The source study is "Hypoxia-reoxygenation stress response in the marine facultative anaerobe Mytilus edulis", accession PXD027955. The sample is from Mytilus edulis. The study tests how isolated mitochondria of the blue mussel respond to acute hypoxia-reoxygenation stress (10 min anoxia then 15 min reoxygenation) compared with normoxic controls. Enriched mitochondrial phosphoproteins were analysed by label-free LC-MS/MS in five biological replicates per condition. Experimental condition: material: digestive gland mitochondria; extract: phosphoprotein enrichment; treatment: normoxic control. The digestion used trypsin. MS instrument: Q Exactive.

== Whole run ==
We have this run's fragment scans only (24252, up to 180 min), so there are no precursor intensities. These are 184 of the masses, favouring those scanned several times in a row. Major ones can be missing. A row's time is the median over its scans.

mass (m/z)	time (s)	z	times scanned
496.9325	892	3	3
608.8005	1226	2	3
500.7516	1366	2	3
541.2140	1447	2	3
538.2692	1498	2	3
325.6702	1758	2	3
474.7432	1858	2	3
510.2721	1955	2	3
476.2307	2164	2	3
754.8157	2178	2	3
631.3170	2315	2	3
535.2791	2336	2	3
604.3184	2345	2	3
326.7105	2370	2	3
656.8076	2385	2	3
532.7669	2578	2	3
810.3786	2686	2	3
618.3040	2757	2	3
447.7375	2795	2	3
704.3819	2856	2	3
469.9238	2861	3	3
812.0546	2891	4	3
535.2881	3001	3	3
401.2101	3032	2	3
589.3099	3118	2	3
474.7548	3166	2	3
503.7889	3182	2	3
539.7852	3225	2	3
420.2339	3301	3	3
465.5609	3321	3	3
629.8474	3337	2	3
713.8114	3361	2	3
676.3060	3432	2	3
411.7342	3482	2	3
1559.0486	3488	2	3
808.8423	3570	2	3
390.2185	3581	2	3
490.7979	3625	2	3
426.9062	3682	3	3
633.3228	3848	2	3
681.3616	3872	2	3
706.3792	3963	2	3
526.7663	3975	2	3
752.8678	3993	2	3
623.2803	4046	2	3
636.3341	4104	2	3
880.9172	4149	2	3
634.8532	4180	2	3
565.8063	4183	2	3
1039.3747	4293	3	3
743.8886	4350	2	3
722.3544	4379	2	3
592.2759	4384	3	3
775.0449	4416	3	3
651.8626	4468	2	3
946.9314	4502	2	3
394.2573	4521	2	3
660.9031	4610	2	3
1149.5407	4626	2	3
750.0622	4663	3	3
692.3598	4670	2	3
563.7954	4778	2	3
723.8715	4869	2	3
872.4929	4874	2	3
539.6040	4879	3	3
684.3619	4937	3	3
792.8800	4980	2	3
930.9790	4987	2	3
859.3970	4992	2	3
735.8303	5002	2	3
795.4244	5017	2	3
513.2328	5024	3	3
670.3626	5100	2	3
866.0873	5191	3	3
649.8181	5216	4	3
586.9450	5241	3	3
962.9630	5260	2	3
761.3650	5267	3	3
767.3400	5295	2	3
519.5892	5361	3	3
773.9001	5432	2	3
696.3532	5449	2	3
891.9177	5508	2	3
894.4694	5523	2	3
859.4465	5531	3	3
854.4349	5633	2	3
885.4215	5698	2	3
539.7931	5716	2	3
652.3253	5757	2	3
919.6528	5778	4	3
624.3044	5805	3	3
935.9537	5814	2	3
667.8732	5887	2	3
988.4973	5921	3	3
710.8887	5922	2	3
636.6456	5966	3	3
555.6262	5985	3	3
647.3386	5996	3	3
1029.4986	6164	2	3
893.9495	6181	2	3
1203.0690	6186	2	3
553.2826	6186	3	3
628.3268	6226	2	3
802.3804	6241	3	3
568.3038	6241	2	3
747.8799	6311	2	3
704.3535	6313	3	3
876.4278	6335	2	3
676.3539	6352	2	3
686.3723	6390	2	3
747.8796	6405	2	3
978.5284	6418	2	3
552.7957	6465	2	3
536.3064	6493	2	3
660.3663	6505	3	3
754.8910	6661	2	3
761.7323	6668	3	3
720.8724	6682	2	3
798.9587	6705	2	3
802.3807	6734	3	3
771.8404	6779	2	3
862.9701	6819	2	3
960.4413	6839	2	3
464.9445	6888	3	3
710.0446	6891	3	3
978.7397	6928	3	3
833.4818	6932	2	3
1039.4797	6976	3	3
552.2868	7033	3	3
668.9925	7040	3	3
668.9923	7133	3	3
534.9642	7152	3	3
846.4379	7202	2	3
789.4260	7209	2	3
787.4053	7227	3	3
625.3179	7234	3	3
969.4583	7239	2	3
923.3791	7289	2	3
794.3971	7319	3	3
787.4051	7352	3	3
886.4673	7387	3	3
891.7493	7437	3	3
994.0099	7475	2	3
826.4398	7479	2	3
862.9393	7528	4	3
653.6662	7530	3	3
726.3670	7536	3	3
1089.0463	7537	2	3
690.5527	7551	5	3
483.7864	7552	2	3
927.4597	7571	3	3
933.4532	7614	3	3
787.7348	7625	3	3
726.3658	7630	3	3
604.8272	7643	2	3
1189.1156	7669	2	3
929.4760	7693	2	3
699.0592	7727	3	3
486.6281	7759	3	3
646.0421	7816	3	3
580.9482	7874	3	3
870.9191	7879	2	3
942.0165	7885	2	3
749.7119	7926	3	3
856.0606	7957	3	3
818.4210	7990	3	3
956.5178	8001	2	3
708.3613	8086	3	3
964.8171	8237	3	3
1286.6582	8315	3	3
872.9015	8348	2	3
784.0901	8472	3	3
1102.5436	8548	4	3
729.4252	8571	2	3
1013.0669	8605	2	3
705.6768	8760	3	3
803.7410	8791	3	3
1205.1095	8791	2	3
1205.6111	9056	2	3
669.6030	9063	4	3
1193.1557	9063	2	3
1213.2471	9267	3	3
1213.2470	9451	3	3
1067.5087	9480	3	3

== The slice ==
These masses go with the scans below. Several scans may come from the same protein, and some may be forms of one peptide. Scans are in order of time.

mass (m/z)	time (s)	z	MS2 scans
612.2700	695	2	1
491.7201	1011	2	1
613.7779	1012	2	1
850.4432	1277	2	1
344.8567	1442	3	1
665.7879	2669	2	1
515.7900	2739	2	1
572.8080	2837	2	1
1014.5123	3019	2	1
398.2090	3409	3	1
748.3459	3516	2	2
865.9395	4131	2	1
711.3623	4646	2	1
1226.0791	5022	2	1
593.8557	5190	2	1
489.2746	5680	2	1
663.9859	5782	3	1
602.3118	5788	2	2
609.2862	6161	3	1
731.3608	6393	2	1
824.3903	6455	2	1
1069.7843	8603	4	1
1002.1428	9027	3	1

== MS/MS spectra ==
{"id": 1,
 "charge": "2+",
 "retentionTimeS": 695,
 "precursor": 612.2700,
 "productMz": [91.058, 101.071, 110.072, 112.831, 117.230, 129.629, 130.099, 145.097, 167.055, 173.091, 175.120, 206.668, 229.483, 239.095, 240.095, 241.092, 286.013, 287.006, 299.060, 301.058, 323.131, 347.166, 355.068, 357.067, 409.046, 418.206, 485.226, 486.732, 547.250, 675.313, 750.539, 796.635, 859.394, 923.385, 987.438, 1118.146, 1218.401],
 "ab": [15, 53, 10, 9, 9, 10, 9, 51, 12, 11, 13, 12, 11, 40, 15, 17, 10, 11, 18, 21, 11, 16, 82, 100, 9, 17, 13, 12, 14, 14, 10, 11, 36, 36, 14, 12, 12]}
Candidate sequences:
  TAQTM[Oxidation]QEAGDR, probability 99%
Ions assigned:
175.12 → y1 +R
347.17 → y3 +GD
418.21 → y4 +A
547.25 → y5 +E
675.31 → y6 +Q
923.39 → y8 +TM[Oxidation]
173.09 → b2 +TA
859.39 → y8-CH4SO
145.10 → a2
101.07 → imm(Q)

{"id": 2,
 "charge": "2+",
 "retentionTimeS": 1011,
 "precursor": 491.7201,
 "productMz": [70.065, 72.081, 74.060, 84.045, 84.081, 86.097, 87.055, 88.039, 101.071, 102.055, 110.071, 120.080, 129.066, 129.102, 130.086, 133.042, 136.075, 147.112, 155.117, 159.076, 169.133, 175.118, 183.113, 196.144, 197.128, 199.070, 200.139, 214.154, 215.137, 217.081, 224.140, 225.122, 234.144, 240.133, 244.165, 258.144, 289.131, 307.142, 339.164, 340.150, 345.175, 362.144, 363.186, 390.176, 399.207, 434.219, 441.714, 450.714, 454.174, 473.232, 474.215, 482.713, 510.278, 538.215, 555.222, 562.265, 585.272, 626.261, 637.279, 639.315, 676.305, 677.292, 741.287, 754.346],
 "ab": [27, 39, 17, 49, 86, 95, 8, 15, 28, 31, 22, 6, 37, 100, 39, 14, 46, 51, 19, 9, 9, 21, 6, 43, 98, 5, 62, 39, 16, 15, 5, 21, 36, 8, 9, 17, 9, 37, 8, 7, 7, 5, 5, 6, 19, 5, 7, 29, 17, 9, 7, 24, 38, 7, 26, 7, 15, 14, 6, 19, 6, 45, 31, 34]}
Candidate sequences:
  QIDATM[Oxidation]C[Carbamidomethyl]K, probability 99%
Ions assigned:
147.11 → y1 +K
307.14 → y2 +C[Carbamidomethyl]
454.17 → y3 +M[Oxidation]
555.22 → y4 +T
626.26 → y5 +A
741.29 → y6 +D
129.10 → y1-H2O
130.09 → y1-NH3
289.13 → y2-H2O
390.18 → y3-CH4SO
562.27 → y5-CH4SO
677.29 → y6-CH4SO
362.14 → y6-H2O++
224.14 → b2-H2O
225.12 → b2-NH3
339.16 → b3-H2O
340.15 → b3-NH3
101.07 → a1
214.15 → a2
482.71 → parent-H2O++
74.06 → imm(T)
84.05 → imm(Q-NH3)
84.08 → imm(K-NH3)
86.10 → imm(L/I)
88.04 → imm(D)
133.04 → imm(C(cam))

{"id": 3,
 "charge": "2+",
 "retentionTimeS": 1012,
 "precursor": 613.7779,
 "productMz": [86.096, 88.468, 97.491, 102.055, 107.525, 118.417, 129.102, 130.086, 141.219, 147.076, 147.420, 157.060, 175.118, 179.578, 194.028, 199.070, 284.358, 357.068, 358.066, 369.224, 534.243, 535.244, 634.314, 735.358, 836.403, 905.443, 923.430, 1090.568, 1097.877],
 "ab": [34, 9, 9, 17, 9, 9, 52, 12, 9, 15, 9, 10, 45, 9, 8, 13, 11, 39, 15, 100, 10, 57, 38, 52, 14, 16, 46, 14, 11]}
Candidate sequences:
  SSESTTVSASDR, probability 99%
Ions assigned:
175.12 → y1 +R
535.24 → y5
634.31 → y6 +V
735.36 → y7 +T
836.40 → y8 +T
923.43 → y9 +S
157.06 → b2-H2O
147.08 → a2
102.06 → imm(E)

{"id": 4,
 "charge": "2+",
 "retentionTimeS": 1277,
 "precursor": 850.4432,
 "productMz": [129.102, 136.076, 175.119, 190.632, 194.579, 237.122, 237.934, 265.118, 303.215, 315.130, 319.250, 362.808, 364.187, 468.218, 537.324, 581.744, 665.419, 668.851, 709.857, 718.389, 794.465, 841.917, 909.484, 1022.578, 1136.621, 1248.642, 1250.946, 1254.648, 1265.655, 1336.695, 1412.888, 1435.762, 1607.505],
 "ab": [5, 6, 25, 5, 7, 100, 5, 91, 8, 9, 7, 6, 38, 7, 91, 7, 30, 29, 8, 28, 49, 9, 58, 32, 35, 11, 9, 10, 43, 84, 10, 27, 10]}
Candidate sequences:
  TYVAENLDEKPHKR, probability 99%
Ions assigned:
175.12 → y1 +R
303.22 → y2 +K
537.32 → y4 +PH
665.42 → y5 +K
794.47 → y6 +E
909.48 → y7 +D
1022.58 → y8 +L
1136.62 → y9 +N
1265.66 → y10 +E
1336.70 → y11 +A
668.85 → y11++
1435.76 → y12 +V
718.39 → y12++
265.12 → b2 +TY
364.19 → b3 +V
1248.64 → y10-NH3
237.12 → a2
841.92 → parent-NH3++
315.13 → internal-AEN
136.08 → imm(Y)

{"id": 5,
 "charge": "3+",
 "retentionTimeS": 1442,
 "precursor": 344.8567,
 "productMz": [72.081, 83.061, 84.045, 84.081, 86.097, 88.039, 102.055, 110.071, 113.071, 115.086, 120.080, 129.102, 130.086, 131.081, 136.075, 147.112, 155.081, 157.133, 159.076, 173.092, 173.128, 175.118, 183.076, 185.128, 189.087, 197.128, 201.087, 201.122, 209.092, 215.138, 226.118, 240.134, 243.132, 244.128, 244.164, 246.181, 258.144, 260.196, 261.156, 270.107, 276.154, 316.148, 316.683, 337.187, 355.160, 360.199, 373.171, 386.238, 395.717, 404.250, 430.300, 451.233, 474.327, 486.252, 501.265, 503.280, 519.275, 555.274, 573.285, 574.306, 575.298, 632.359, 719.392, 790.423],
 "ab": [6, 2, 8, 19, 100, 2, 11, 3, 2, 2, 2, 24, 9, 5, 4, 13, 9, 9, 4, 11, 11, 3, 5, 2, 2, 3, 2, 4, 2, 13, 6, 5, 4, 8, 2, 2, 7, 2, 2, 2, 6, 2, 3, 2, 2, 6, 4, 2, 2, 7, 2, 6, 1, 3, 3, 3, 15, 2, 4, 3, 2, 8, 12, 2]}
Candidate sequences:
  LEASLDKEK, probability 99%
Ions assigned:
147.11 → y1 +K
276.15 → y2 +E
404.25 → y3 +K
519.28 → y4 +D
632.36 → y5 +L
316.68 → y5++
719.39 → y6 +S
360.20 → y6++
790.42 → y7 +A
395.72 → y7++
243.13 → b2 +LE
129.10 → y1-H2O
130.09 → y1-NH3
258.14 → y2-H2O
386.24 → y3-H2O
501.27 → y4-H2O
451.23 → y8-H2O++
215.14 → a2
131.08 → internal-AS-CO
159.08 → internal-AS
173.09 → internal-EA-CO
173.13 → internal-SL-CO
183.08 → internal-EA-H2O
201.09 → internal-EA
201.12 → internal-SL
244.13 → internal-DK
316.15 → internal-SLD
355.16 → internal-DKE-H2O
373.17 → internal-DKE
486.25 → internal-LDKE
84.05 → imm(E-H2O)
84.08 → imm(K-NH3)
86.10 → imm(L/I)
88.04 → imm(D)
102.06 → imm(E)

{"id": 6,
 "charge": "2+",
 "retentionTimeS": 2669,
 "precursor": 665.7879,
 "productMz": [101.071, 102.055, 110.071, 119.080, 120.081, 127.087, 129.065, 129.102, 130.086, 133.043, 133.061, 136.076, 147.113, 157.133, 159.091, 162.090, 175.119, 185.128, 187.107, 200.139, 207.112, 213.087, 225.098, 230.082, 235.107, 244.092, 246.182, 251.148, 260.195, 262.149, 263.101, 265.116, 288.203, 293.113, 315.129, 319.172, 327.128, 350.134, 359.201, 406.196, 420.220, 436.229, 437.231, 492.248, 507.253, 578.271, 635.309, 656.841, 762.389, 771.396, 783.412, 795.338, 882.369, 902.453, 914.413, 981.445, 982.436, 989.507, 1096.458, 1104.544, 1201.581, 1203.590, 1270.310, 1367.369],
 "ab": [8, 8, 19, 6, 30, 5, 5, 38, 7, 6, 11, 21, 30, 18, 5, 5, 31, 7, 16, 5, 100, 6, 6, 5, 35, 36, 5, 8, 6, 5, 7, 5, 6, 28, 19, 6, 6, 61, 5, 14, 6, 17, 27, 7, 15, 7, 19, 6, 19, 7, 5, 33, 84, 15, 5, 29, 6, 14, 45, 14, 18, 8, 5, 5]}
Candidate sequences: unidentified

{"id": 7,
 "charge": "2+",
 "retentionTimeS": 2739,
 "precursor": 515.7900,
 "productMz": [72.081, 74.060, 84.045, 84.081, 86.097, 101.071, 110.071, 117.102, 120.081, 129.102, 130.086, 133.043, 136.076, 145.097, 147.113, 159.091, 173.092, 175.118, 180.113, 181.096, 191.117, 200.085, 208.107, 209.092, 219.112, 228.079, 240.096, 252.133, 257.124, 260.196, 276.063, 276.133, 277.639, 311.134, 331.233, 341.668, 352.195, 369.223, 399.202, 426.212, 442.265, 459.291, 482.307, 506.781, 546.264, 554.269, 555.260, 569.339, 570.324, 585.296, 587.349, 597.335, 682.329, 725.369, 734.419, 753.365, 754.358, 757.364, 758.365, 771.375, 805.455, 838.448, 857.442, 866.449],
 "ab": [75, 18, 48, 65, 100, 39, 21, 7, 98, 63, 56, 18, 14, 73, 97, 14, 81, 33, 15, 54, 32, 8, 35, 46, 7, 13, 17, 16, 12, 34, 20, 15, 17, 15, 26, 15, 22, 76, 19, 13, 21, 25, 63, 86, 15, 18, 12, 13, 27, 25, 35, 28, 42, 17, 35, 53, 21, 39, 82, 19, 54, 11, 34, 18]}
Candidate sequences:
  QPAFQQALK, probability 99%
Ions assigned:
147.11 → y1 +K
260.20 → y2 +L
331.23 → y3 +A
459.29 → y4 +Q
587.35 → y5 +Q
734.42 → y6 +F
805.46 → y7 +A
771.38 → b7
129.10 → y1-H2O
130.09 → y1-NH3
442.27 → y4-NH3
570.32 → y5-NH3
208.11 → b2-H2O
209.09 → b2-NH3
426.21 → b4-H2O
554.27 → b5-H2O
555.26 → b5-NH3
682.33 → b6-H2O
753.37 → b7-H2O
866.45 → b8-H2O
101.07 → a1
506.78 → parent-H2O++
191.12 → internal-AF-CO
219.11 → internal-AF
257.12 → internal-QQ
276.13 → internal-FQ
84.05 → imm(Q-NH3)
84.08 → imm(K-NH3)
86.10 → imm(L/I)
120.08 → imm(F)
Apparently also in the isolation window: TAVC[Carbamidomethyl]DIPPR (2+), giving b2 173.09, y1 175.12, y3 369.22, y4 482.31, y5 597.34, y6 757.36

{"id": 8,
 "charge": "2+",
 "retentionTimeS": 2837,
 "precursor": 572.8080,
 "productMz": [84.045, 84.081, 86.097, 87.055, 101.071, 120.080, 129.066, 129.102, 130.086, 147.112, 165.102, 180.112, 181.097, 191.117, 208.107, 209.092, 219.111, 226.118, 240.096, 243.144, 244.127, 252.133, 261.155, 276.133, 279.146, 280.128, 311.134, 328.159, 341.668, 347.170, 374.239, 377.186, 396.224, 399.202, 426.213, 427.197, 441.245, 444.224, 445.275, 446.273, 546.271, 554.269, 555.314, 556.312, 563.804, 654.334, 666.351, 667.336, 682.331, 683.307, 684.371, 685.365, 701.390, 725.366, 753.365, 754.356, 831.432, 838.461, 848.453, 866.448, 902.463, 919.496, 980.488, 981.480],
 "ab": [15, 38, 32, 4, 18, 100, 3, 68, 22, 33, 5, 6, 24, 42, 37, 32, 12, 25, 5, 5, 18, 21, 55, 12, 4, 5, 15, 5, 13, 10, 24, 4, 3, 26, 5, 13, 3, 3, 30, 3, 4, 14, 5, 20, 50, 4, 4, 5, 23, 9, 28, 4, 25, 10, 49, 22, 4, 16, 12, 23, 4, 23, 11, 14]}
Candidate sequences:
  QPAFQQALNK, probability 99%
Ions assigned:
147.11 → y1 +K
261.16 → y2 +N
374.24 → y3 +L
445.28 → y4 +A
701.39 → y6 +QQ
848.45 → y7 +F
919.50 → y8 +A
226.12 → b2 +QP
444.22 → b4 +AF
129.10 → y1-H2O
130.09 → y1-NH3
243.14 → y2-H2O
244.13 → y2-NH3
556.31 → y5-NH3
684.37 → y6-NH3
831.43 → y7-NH3
902.46 → y8-NH3
208.11 → b2-H2O
209.09 → b2-NH3
279.15 → b3-H2O
280.13 → b3-NH3
426.21 → b4-H2O
427.20 → b4-NH3
554.27 → b5-H2O
682.33 → b6-H2O
683.31 → b6-NH3
753.37 → b7-H2O
754.36 → b7-NH3
866.45 → b8-H2O
980.49 → b9-H2O
981.48 → b9-NH3
101.07 → a1
563.80 → parent-H2O++
191.12 → internal-AF-CO
219.11 → internal-AF
276.13 → internal-FQ
328.16 → internal-QQA
347.17 → internal-AFQ
441.25 → internal-QQAL
84.05 → imm(Q-NH3)
84.08 → imm(K-NH3)
86.10 → imm(L/I)
87.06 → imm(N)
120.08 → imm(F)

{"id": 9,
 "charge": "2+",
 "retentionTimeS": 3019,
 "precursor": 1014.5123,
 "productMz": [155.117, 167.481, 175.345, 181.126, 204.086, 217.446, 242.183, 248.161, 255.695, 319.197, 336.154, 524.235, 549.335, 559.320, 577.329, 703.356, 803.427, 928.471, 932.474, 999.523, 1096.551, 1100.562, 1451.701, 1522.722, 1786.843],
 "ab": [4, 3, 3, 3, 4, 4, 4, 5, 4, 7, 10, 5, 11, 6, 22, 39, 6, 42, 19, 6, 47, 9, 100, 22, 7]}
Candidate sequences:
  KLTYAPEEPAPQPSAEATK, probability 90%
Ions assigned:
248.16 → y2 +TK
319.20 → y3 +A
703.36 → y7
928.47 → y9 +PQ
999.52 → y10 +A
1096.55 → y11 +P
1451.70 → y14 +PEE
1522.72 → y15 +A
1786.84 → y17 +TY
242.18 → b2 +KL
577.33 → b5 +TYA
803.43 → b7 +PE
932.47 → b8 +E
1100.56 → b10 +PA
559.32 → b5-H2O
549.34 → a5
336.15 → internal-TYA
524.24 → internal-PEEPA

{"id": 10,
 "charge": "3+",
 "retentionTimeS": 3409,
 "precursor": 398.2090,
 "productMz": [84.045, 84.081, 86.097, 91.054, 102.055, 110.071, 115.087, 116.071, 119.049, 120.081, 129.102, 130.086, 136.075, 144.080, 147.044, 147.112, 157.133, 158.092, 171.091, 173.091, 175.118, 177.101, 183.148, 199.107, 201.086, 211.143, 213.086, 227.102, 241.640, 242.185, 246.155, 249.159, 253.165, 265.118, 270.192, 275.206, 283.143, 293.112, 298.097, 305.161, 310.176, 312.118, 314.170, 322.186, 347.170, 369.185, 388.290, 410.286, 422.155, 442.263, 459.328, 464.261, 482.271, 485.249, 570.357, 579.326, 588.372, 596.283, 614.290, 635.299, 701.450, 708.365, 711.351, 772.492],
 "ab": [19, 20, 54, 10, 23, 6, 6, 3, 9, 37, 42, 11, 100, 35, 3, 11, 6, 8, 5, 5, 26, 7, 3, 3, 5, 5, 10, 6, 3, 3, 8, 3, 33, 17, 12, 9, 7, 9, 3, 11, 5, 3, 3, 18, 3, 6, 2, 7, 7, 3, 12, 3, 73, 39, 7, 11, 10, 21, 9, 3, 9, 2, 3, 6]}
Candidate sequences:
  LRPDPEYFR, probability 99%
Ions assigned:
175.12 → y1 +R
322.19 → y2 +F
485.25 → y3 +Y
614.29 → y4 +E
711.35 → y5 +P
270.19 → b2 +LR
482.27 → b4 +PD
241.64 → b4++
579.33 → b5 +P
708.37 → b6 +E
158.09 → y1-NH3
305.16 → y2-NH3
596.28 → y4-H2O
347.17 → y5-H2O++
253.17 → b2-NH3
464.26 → b4-H2O
199.11 → internal-PE-CO
213.09 → internal-PD
227.10 → internal-PE
265.12 → internal-EY-CO
293.11 → internal-EY
369.19 → internal-RPD
84.05 → imm(E-H2O)
86.10 → imm(L/I)
102.06 → imm(E)
120.08 → imm(F)
136.08 → imm(Y)

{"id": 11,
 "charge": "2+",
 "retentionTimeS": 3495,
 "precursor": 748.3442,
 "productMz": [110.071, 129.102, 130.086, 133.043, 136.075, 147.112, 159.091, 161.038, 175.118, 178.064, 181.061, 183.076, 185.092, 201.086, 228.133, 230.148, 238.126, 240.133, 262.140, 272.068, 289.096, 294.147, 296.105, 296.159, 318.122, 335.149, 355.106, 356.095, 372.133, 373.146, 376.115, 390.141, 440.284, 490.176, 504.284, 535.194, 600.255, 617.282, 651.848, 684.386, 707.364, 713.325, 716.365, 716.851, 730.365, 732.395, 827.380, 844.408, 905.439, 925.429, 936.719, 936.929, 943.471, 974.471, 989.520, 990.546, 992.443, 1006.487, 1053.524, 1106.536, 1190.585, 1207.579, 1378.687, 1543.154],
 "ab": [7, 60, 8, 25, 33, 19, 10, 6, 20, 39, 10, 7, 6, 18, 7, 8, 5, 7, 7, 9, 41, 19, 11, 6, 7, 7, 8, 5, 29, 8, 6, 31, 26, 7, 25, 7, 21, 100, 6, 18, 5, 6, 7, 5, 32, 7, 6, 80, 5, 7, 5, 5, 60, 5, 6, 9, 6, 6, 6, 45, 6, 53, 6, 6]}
Candidate sequences:
  C[Carbamidomethyl]QTVKC[Carbamidomethyl]DLGVC[Carbamidomethyl]R, probability 70%
Ions assigned:
175.12 → y1 +R
335.15 → y2 +C[Carbamidomethyl]
1106.54 → y9
1207.58 → y10 +T
289.10 → b2 +C[Carbamidomethyl]Q
390.14 → b3 +T
318.12 → y2-NH3
272.07 → b2-NH3
372.13 → b3-H2O
133.04 → a1

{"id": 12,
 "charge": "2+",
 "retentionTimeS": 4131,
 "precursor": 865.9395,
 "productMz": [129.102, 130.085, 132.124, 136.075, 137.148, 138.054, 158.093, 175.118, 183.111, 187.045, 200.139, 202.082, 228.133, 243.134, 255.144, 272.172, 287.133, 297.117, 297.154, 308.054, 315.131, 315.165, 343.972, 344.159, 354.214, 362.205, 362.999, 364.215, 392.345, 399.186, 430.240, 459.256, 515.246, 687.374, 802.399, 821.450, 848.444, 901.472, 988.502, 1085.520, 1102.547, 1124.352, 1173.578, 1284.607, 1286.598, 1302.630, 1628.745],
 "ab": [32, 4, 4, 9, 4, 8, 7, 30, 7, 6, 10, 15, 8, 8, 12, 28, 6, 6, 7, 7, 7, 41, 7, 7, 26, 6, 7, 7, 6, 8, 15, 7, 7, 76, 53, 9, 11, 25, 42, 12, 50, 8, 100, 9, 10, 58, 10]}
Candidate sequences: none found

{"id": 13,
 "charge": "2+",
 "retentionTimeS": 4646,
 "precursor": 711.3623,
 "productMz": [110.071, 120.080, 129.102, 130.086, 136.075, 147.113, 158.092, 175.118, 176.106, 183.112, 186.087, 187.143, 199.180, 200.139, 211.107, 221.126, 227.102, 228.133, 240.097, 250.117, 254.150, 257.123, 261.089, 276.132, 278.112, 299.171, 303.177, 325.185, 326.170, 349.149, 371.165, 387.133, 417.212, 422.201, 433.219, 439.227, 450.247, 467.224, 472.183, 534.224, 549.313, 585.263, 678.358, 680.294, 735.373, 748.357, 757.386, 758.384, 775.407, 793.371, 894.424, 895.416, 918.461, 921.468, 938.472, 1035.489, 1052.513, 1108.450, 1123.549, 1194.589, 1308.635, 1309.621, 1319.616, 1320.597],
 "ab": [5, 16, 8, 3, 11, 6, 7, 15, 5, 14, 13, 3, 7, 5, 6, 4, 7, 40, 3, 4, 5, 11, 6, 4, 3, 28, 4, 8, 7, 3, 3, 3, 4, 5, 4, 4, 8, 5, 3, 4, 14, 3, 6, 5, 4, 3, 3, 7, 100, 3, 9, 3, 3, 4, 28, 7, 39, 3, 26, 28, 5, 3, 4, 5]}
Candidate sequences:
  INAANYPEVFQR, probability 99%
Ions assigned:
175.12 → y1 +R
303.18 → y2 +Q
450.25 → y3 +F
549.31 → y4 +V
678.36 → y5 +E
775.41 → y6 +P
938.47 → y7 +Y
1052.51 → y8 +N
1123.55 → y9 +A
1194.59 → y10 +A
1308.64 → y11 +N
228.13 → b2 +IN
299.17 → b3 +A
158.09 → y1-NH3
433.22 → y3-NH3
758.38 → y6-NH3
1035.49 → y8-NH3
211.11 → b2-NH3
467.22 → b5-NH3
200.14 → a2
186.09 → internal-NA
227.10 → internal-PE
250.12 → internal-NY-CO
257.12 → internal-NAA
276.13 → internal-FQ
278.11 → internal-NY
326.17 → internal-PEV
349.15 → internal-ANY
371.17 → internal-NAAN
120.08 → imm(F)
136.08 → imm(Y)

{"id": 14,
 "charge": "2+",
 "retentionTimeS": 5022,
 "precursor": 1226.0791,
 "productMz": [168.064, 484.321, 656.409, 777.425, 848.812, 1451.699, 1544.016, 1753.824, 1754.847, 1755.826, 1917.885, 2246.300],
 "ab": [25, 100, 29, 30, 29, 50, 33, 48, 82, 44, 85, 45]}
Candidate sequences:
  VSEAFYSSQSTNESNYATPVIR selected as M+1, probability 55%
Ions assigned:
484.32 → y4
656.41 → y6 +AT
1451.70 → y13
1753.82 → y16 +SSQ

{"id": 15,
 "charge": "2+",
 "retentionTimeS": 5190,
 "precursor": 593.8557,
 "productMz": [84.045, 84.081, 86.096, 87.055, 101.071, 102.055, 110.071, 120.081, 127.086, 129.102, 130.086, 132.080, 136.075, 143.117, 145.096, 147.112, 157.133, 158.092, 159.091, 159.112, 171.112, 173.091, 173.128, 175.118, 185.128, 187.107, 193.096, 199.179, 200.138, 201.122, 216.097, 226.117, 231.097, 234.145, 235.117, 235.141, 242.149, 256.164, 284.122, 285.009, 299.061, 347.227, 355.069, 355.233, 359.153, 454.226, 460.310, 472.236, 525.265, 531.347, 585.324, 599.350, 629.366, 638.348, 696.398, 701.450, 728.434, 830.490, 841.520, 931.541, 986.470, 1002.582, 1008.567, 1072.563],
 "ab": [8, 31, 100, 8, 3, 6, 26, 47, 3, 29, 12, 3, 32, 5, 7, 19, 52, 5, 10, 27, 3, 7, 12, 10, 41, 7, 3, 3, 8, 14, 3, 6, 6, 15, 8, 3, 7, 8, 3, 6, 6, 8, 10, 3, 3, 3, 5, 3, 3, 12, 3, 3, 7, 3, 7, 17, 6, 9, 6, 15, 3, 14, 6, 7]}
Candidate sequences:
  ALATEGIALISK, probability 99%
Ions assigned:
147.11 → y1 +K
234.15 → y2 +S
347.23 → y3 +I
460.31 → y4 +L
531.35 → y5 +A
701.45 → y7 +GI
830.49 → y8 +E
931.54 → y9 +T
1002.58 → y10 +A
185.13 → b2 +AL
256.16 → b3 +A
129.10 → y1-H2O
130.09 → y1-NH3
525.27 → b6-H2O
638.35 → b7-H2O
157.13 → a2
143.12 → internal-GI-CO
145.10 → internal-AT-CO
171.11 → internal-GI
173.09 → internal-AT
173.13 → internal-IS-CO
201.12 → internal-IS
231.10 → internal-TE
242.15 → internal-GIA
355.23 → internal-GIAL
359.15 → internal-ATEG
84.05 → imm(E-H2O)
84.08 → imm(K-NH3)
86.10 → imm(L/I)
102.06 → imm(E)

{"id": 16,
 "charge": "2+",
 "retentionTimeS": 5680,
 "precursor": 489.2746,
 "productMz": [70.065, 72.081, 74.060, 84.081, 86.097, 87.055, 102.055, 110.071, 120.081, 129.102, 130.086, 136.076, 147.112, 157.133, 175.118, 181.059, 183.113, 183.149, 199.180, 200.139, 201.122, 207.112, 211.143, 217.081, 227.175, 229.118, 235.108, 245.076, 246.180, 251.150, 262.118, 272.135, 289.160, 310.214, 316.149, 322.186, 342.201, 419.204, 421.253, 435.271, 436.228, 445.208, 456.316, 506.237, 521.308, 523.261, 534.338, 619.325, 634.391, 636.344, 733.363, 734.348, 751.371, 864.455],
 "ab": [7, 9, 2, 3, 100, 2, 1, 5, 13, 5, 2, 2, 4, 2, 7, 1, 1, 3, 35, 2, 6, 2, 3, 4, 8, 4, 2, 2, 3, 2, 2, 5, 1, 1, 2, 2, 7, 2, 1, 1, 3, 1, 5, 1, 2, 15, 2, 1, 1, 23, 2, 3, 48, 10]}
Candidate sequences:
  LLDLSFNR, probability 99%
Ions assigned:
175.12 → y1 +R
289.16 → y2 +N
436.23 → y3 +F
523.26 → y4 +S
636.34 → y5 +L
751.37 → y6 +D
864.46 → y7 +L
227.18 → b2 +LL
342.20 → b3 +D
272.14 → y2-NH3
419.20 → y3-NH3
506.24 → y4-NH3
733.36 → y6-H2O
734.35 → y6-NH3
199.18 → a2
183.11 → internal-LS-H2O
201.12 → internal-LS
207.11 → internal-SF-CO
229.12 → internal-LD
235.11 → internal-SF
262.12 → internal-FN
316.15 → internal-DLS
86.10 → imm(L/I)
87.06 → imm(N)
120.08 → imm(F)

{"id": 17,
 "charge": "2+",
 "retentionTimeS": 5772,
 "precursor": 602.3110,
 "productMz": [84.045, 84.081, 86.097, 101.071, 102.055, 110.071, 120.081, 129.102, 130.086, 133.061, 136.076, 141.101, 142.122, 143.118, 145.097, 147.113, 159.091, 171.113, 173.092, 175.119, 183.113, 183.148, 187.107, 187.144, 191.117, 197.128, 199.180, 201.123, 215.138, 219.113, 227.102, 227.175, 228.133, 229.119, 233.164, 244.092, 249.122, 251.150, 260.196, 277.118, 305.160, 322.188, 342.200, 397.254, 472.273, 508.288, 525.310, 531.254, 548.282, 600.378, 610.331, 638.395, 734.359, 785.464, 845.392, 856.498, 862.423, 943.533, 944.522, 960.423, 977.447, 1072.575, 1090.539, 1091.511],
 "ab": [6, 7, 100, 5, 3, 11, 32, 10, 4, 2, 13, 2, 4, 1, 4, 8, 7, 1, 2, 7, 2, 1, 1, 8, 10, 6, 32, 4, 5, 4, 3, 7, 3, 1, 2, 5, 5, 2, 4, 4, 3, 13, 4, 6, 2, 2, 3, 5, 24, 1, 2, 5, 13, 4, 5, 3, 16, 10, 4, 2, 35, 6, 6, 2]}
Candidate sequences:
  IIDQWPEFR, probability 99%
Ions assigned:
175.12 → y1 +R
322.19 → y2 +F
548.28 → y4 +PE
734.36 → y5 +W
862.42 → y6 +Q
977.45 → y7 +D
1090.54 → y8 +I
227.18 → b2 +II
342.20 → b3 +D
305.16 → y2-NH3
531.25 → y4-NH3
845.39 → y6-NH3
960.42 → y7-NH3
199.18 → a2
201.12 → internal-ID-CO
227.10 → internal-PE
229.12 → internal-ID
244.09 → internal-DQ
249.12 → internal-EF-CO
277.12 → internal-EF
84.05 → imm(E-H2O)
86.10 → imm(L/I)
101.07 → imm(Q)
102.06 → imm(E)
120.08 → imm(F)
159.09 → imm(W)

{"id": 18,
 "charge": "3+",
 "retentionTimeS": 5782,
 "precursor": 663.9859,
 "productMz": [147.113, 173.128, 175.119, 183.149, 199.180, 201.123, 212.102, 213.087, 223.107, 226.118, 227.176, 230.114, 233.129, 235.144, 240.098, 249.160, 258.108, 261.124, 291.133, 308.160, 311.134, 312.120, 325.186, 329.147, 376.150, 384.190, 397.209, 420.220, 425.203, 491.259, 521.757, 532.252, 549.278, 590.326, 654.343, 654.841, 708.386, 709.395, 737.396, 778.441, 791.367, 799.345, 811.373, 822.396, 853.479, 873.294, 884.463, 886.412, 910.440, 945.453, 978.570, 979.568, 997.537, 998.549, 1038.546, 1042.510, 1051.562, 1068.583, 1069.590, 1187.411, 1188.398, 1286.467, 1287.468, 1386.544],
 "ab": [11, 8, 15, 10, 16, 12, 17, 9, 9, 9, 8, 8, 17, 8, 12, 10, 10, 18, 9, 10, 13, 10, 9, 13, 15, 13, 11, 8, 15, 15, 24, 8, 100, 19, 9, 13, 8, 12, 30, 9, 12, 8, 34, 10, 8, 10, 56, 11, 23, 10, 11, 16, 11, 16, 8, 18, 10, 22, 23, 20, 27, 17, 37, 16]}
Candidate sequences:
  NPIYYDADKVFDPNYR, probability 90%
Ions assigned:
175.12 → y1 +R
549.28 → y4 +PNY
811.37 → y6 +FD
910.44 → y7 +V
212.10 → b2 +NP
325.19 → b3 +I
532.25 → y4-NH3
308.16 → b3-NH3
Apparently also in the isolation window: QEAIFFVAGTSR (2+), giving b2 258.11, b3 329.15, y4 420.22, y5 491.26, y6 590.33, y7 737.40, y8 884.46, y10 1068.58

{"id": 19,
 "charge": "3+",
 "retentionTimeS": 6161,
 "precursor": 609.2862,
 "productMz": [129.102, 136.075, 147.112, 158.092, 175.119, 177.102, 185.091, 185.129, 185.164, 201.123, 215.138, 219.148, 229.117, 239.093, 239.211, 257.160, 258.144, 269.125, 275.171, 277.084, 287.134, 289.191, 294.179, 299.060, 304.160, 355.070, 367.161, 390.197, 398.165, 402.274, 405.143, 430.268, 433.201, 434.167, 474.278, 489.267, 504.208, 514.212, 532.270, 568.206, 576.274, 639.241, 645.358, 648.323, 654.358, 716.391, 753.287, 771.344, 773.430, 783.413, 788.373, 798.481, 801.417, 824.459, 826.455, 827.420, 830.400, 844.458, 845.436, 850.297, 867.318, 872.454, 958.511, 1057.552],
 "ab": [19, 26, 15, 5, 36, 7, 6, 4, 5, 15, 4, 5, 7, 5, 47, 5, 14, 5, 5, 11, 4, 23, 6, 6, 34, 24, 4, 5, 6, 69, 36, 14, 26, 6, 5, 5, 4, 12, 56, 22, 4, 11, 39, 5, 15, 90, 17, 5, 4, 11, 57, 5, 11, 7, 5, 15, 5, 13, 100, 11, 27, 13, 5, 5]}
Candidate sequences:
  M[Oxidation]EQYANNLEALVEER selected as M+1, probability 90%
Ions assigned:
175.12 → y1 +R
304.16 → y2 +E
433.20 → y3 +E
532.27 → y4 +V
645.36 → y5 +L
716.39 → y6 +A
845.44 → y7 +E
958.51 → y8 +L
277.08 → b2 +M[Oxidation]E
405.14 → b3 +Q
568.21 → b4 +Y
639.24 → b5 +A
753.29 → b6 +N
867.32 → b7 +N
158.09 → y1-NH3
287.13 → y2-NH3
827.42 → y7-H2O
830.40 → y14-H2O++
504.21 → b4-CH4SO
850.30 → b7-NH3
185.13 → internal-AL
201.12 → internal-VE-CO
229.12 → internal-VE
136.08 → imm(Y)

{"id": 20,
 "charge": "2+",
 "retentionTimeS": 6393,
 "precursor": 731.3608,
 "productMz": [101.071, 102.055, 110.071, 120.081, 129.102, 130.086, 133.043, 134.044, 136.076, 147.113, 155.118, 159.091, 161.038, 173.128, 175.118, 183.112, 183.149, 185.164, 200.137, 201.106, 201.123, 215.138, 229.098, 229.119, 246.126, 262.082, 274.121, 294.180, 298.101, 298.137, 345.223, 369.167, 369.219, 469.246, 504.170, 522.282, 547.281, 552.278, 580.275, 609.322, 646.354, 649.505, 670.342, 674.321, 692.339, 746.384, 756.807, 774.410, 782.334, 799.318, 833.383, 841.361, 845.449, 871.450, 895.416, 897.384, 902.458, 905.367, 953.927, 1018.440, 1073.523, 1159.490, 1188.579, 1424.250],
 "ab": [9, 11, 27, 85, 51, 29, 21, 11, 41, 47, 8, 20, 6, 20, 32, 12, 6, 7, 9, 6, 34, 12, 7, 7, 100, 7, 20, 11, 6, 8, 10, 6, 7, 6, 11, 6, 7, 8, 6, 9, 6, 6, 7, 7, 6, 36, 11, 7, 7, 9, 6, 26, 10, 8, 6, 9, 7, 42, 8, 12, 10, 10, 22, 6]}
Candidate sequences:
  C[Carbamidomethyl]IDDLVHSDLFK, probability 90%
Ions assigned:
147.11 → y1 +K
294.18 → y2 +F
522.28 → y4 +DL
609.32 → y5 +S
746.38 → y6 +H
845.45 → y7 +V
1188.58 → y10 +DDL
274.12 → b2 +C[Carbamidomethyl]I
504.17 → b4 +DD
129.10 → y1-H2O
130.09 → y1-NH3
133.04 → a1
246.13 → a2
201.12 → internal-ID-CO
229.12 → internal-ID
110.07 → imm(H)
120.08 → imm(F)

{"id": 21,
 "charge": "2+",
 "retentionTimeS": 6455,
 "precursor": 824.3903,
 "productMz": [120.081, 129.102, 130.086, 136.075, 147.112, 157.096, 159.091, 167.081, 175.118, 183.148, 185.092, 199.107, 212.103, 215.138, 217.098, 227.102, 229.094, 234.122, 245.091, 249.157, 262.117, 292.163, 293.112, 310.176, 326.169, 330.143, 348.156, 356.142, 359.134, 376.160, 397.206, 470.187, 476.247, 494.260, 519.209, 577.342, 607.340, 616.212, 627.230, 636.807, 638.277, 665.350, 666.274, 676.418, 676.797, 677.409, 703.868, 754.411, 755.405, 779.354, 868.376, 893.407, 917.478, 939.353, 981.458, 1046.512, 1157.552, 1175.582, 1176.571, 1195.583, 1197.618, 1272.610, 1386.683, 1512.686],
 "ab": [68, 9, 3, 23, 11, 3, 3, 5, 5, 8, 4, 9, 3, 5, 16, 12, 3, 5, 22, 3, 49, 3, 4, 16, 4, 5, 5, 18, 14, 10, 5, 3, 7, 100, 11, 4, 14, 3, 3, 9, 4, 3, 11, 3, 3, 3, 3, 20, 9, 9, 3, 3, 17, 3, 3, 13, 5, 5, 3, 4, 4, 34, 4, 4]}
Candidate sequences:
  FNNPEEYFLPSYK, probability 99%
Ions assigned:
147.11 → y1 +K
310.18 → y2 +Y
397.21 → y3 +S
494.26 → y4 +P
607.34 → y5 +L
754.41 → y6 +F
917.48 → y7 +Y
1046.51 → y8 +E
1272.61 → y10 +PE
636.81 → y10++
262.12 → b2 +FN
376.16 → b3 +N
129.10 → y1-H2O
130.09 → y1-NH3
292.16 → y2-H2O
476.25 → y4-H2O
1157.55 → y9-H2O
245.09 → b2-NH3
359.13 → b3-NH3
234.12 → a2
157.10 → internal-PS-CO
167.08 → internal-PS-H2O
185.09 → internal-PS
199.11 → internal-PE-CO
212.10 → internal-NP
227.10 → internal-PE
229.09 → internal-NN
293.11 → internal-EY
330.14 → internal-PSY-H2O
348.16 → internal-PSY
356.14 → internal-PEE
470.19 → internal-NPEE
519.21 → internal-PEEY
666.27 → internal-PEEYF
779.35 → internal-PEEYFL
120.08 → imm(F)
136.08 → imm(Y)

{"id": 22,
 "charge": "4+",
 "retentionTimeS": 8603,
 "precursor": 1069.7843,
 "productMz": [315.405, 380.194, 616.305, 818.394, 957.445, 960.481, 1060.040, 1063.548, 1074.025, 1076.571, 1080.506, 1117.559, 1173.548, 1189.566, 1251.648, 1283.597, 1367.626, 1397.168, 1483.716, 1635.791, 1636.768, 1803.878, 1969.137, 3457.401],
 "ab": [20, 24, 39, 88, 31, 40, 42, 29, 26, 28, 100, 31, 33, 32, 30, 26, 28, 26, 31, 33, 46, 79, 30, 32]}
Candidate sequences:
  LGPNAYPFFFELPPNAPASVTLQPAPGDTGKPC[Carbamidomethyl]GVDYELK selected as M+1, probability 45%
  LGPNAYPFFFELPPNAPASVTLQ[Deamidated]PAPGDTGKPC[Carbamidomethyl]GVDYELK, probability 10%
The 1 Da shift has two readings: isotope or deamidation.
Ions assigned, taking the likeliest candidate:
1080.51 → y9
1635.79 → y15
818.39 → y15++
1803.88 → y17 +PA
960.48 → y28+++
616.31 → b6
1283.60 → b11
957.45 → y18-H2O++
380.19 → internal-PPNA

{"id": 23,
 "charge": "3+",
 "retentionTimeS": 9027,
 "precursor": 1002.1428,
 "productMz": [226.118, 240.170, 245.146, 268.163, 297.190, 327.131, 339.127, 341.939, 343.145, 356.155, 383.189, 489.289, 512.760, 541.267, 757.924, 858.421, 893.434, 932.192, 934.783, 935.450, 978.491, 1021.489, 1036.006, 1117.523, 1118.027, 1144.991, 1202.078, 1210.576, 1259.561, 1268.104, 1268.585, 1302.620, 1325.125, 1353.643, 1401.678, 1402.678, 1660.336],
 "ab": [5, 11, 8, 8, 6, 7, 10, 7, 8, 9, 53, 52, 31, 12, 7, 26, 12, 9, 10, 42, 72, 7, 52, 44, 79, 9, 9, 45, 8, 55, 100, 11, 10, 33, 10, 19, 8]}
Candidate sequences:
  SNPGIDWYDGLAGYLLEDVYSADGTRR selected as M+1, probability 90%
Ions assigned:
489.29 → y4
245.15 → y4++
512.76 → y9++
1268.59 → y11 +ED
893.43 → y16++
978.49 → y18++ +GL
1036.01 → y19++ +D
1117.52 → y20++ +Y
1210.58 → y21++ +W
1268.10 → y22++ +D
1401.68 → y25++ +PGI
934.78 → y25+++
356.16 → b4
1202.08 → y21-NH3++
1259.56 → y22-NH3++
339.13 → b4-NH3
268.16 → internal-PGI
383.19 → internal-PGID
1118.03 → y20++ isotope

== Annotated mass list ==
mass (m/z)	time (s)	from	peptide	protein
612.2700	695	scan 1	TAQTM[Oxidation]QEAGDR	CARP (A0A8S3V3S3)
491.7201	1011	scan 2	QIDATM[Oxidation]C[Carbamidomethyl]K	PPP1R7 (A0A8S3Q1M4)
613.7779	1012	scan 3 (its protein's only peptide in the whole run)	SSESTTVSASDR	MACPF domain-containing protein (A0A8S3SBE6) (rests on one peptide)
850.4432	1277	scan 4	TYVAENLDEKPHKR	ARRB (A0A8S3SSM3)
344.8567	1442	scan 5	LEASLDKEK	ARRB (A0A8S3SSM3)
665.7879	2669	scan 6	unknown	-
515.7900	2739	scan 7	QPAFQQALK	Uncharacterized protein (A0A8S3QH11)
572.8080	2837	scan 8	QPAFQQALNK	a variant or close relative of Uncharacterized protein (A0A8S3QH11)
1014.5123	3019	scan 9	KLTYAPEEPAPQPSAEATK	ARRB (A0A8S3SSM3)
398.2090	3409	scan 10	LRPDPEYFR	DOCK1 (A0A8S3Q3G7)
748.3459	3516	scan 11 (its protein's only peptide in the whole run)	C[Carbamidomethyl]QTVKC[Carbamidomethyl]DLGVC[Carbamidomethyl]R (uncertain)	PKDCC (A0A8S3PMM1), if the peptide is right (rests on one peptide)
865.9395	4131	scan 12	unknown	-
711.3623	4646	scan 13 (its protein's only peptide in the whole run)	INAANYPEVFQR	Phosphatidylinositol-3-phosphatase SAC1 (A0A8S3UIQ5) (rests on one peptide)
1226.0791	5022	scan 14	VSEAFYSSQSTNESNYATPVIR selected as M+1 (uncertain)	DOCK1 (A0A8S3Q3G7), if the peptide is right
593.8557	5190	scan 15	ALATEGIALISK	Uncharacterized protein (A0A8S3QH11)
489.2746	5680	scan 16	LLDLSFNR	PPP1R7 (A0A8S3Q1M4)
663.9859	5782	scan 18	NPIYYDADKVFDPNYR	PPP1R7 (A0A8S3Q1M4)
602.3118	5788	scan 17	IIDQWPEFR	PNKP (A0A8S3SZG6)
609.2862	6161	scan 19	M[Oxidation]EQYANNLEALVEER selected as M+1	Guanylate cyclase (A0A8S3TZ56)
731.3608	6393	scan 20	C[Carbamidomethyl]IDDLVHSDLFK	DOCK1 (A0A8S3Q3G7)
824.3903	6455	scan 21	FNNPEEYFLPSYK	PNKP (A0A8S3SZG6)
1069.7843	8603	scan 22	LGPNAYPFFFELPPNAPASVTLQPAPGDTGKPC[Carbamidomethyl]GVDYELK selected as M+1 (only a guess)	ARRB (A0A8S3SSM3), if the peptide is right
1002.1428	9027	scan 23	SNPGIDWYDGLAGYLLEDVYSADGTRR selected as M+1	PNKP (A0A8S3SZG6)

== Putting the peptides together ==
- Scans 2, 16 and 18: 3 peptides of PPP1R7 (MEDL_3825, A0A8S3Q1M4). These scans cover residues 43-50, 228-243 and 255-262 of its 262 residues.
- Scans 4, 5 and 9: 3 peptides of ARRB (MEDL_37092, A0A8S3SSM3). These scans cover residues 160-173, 182-200 and 211-219 of its 425 residues. Scan 22 may belong here too.
- Scans 7, 8 and 15: 3 peptides of Uncharacterized protein (MEDL_9730, A0A8S3QH11) or of its close relatives.
- Scans 10 and 20: 2 peptides of DOCK1 (MEDL_5151, A0A8S3Q3G7). These scans cover residues 198-209 and 696-704 of its 1163 residues. Scan 14 may belong here too.
- Scans 17, 21 and 23: 3 peptides of PNKP (MEDL_37286, A0A8S3SZG6). These scans cover residues 908-916, 1283-1309 and 1488-1500 of its 1506 residues.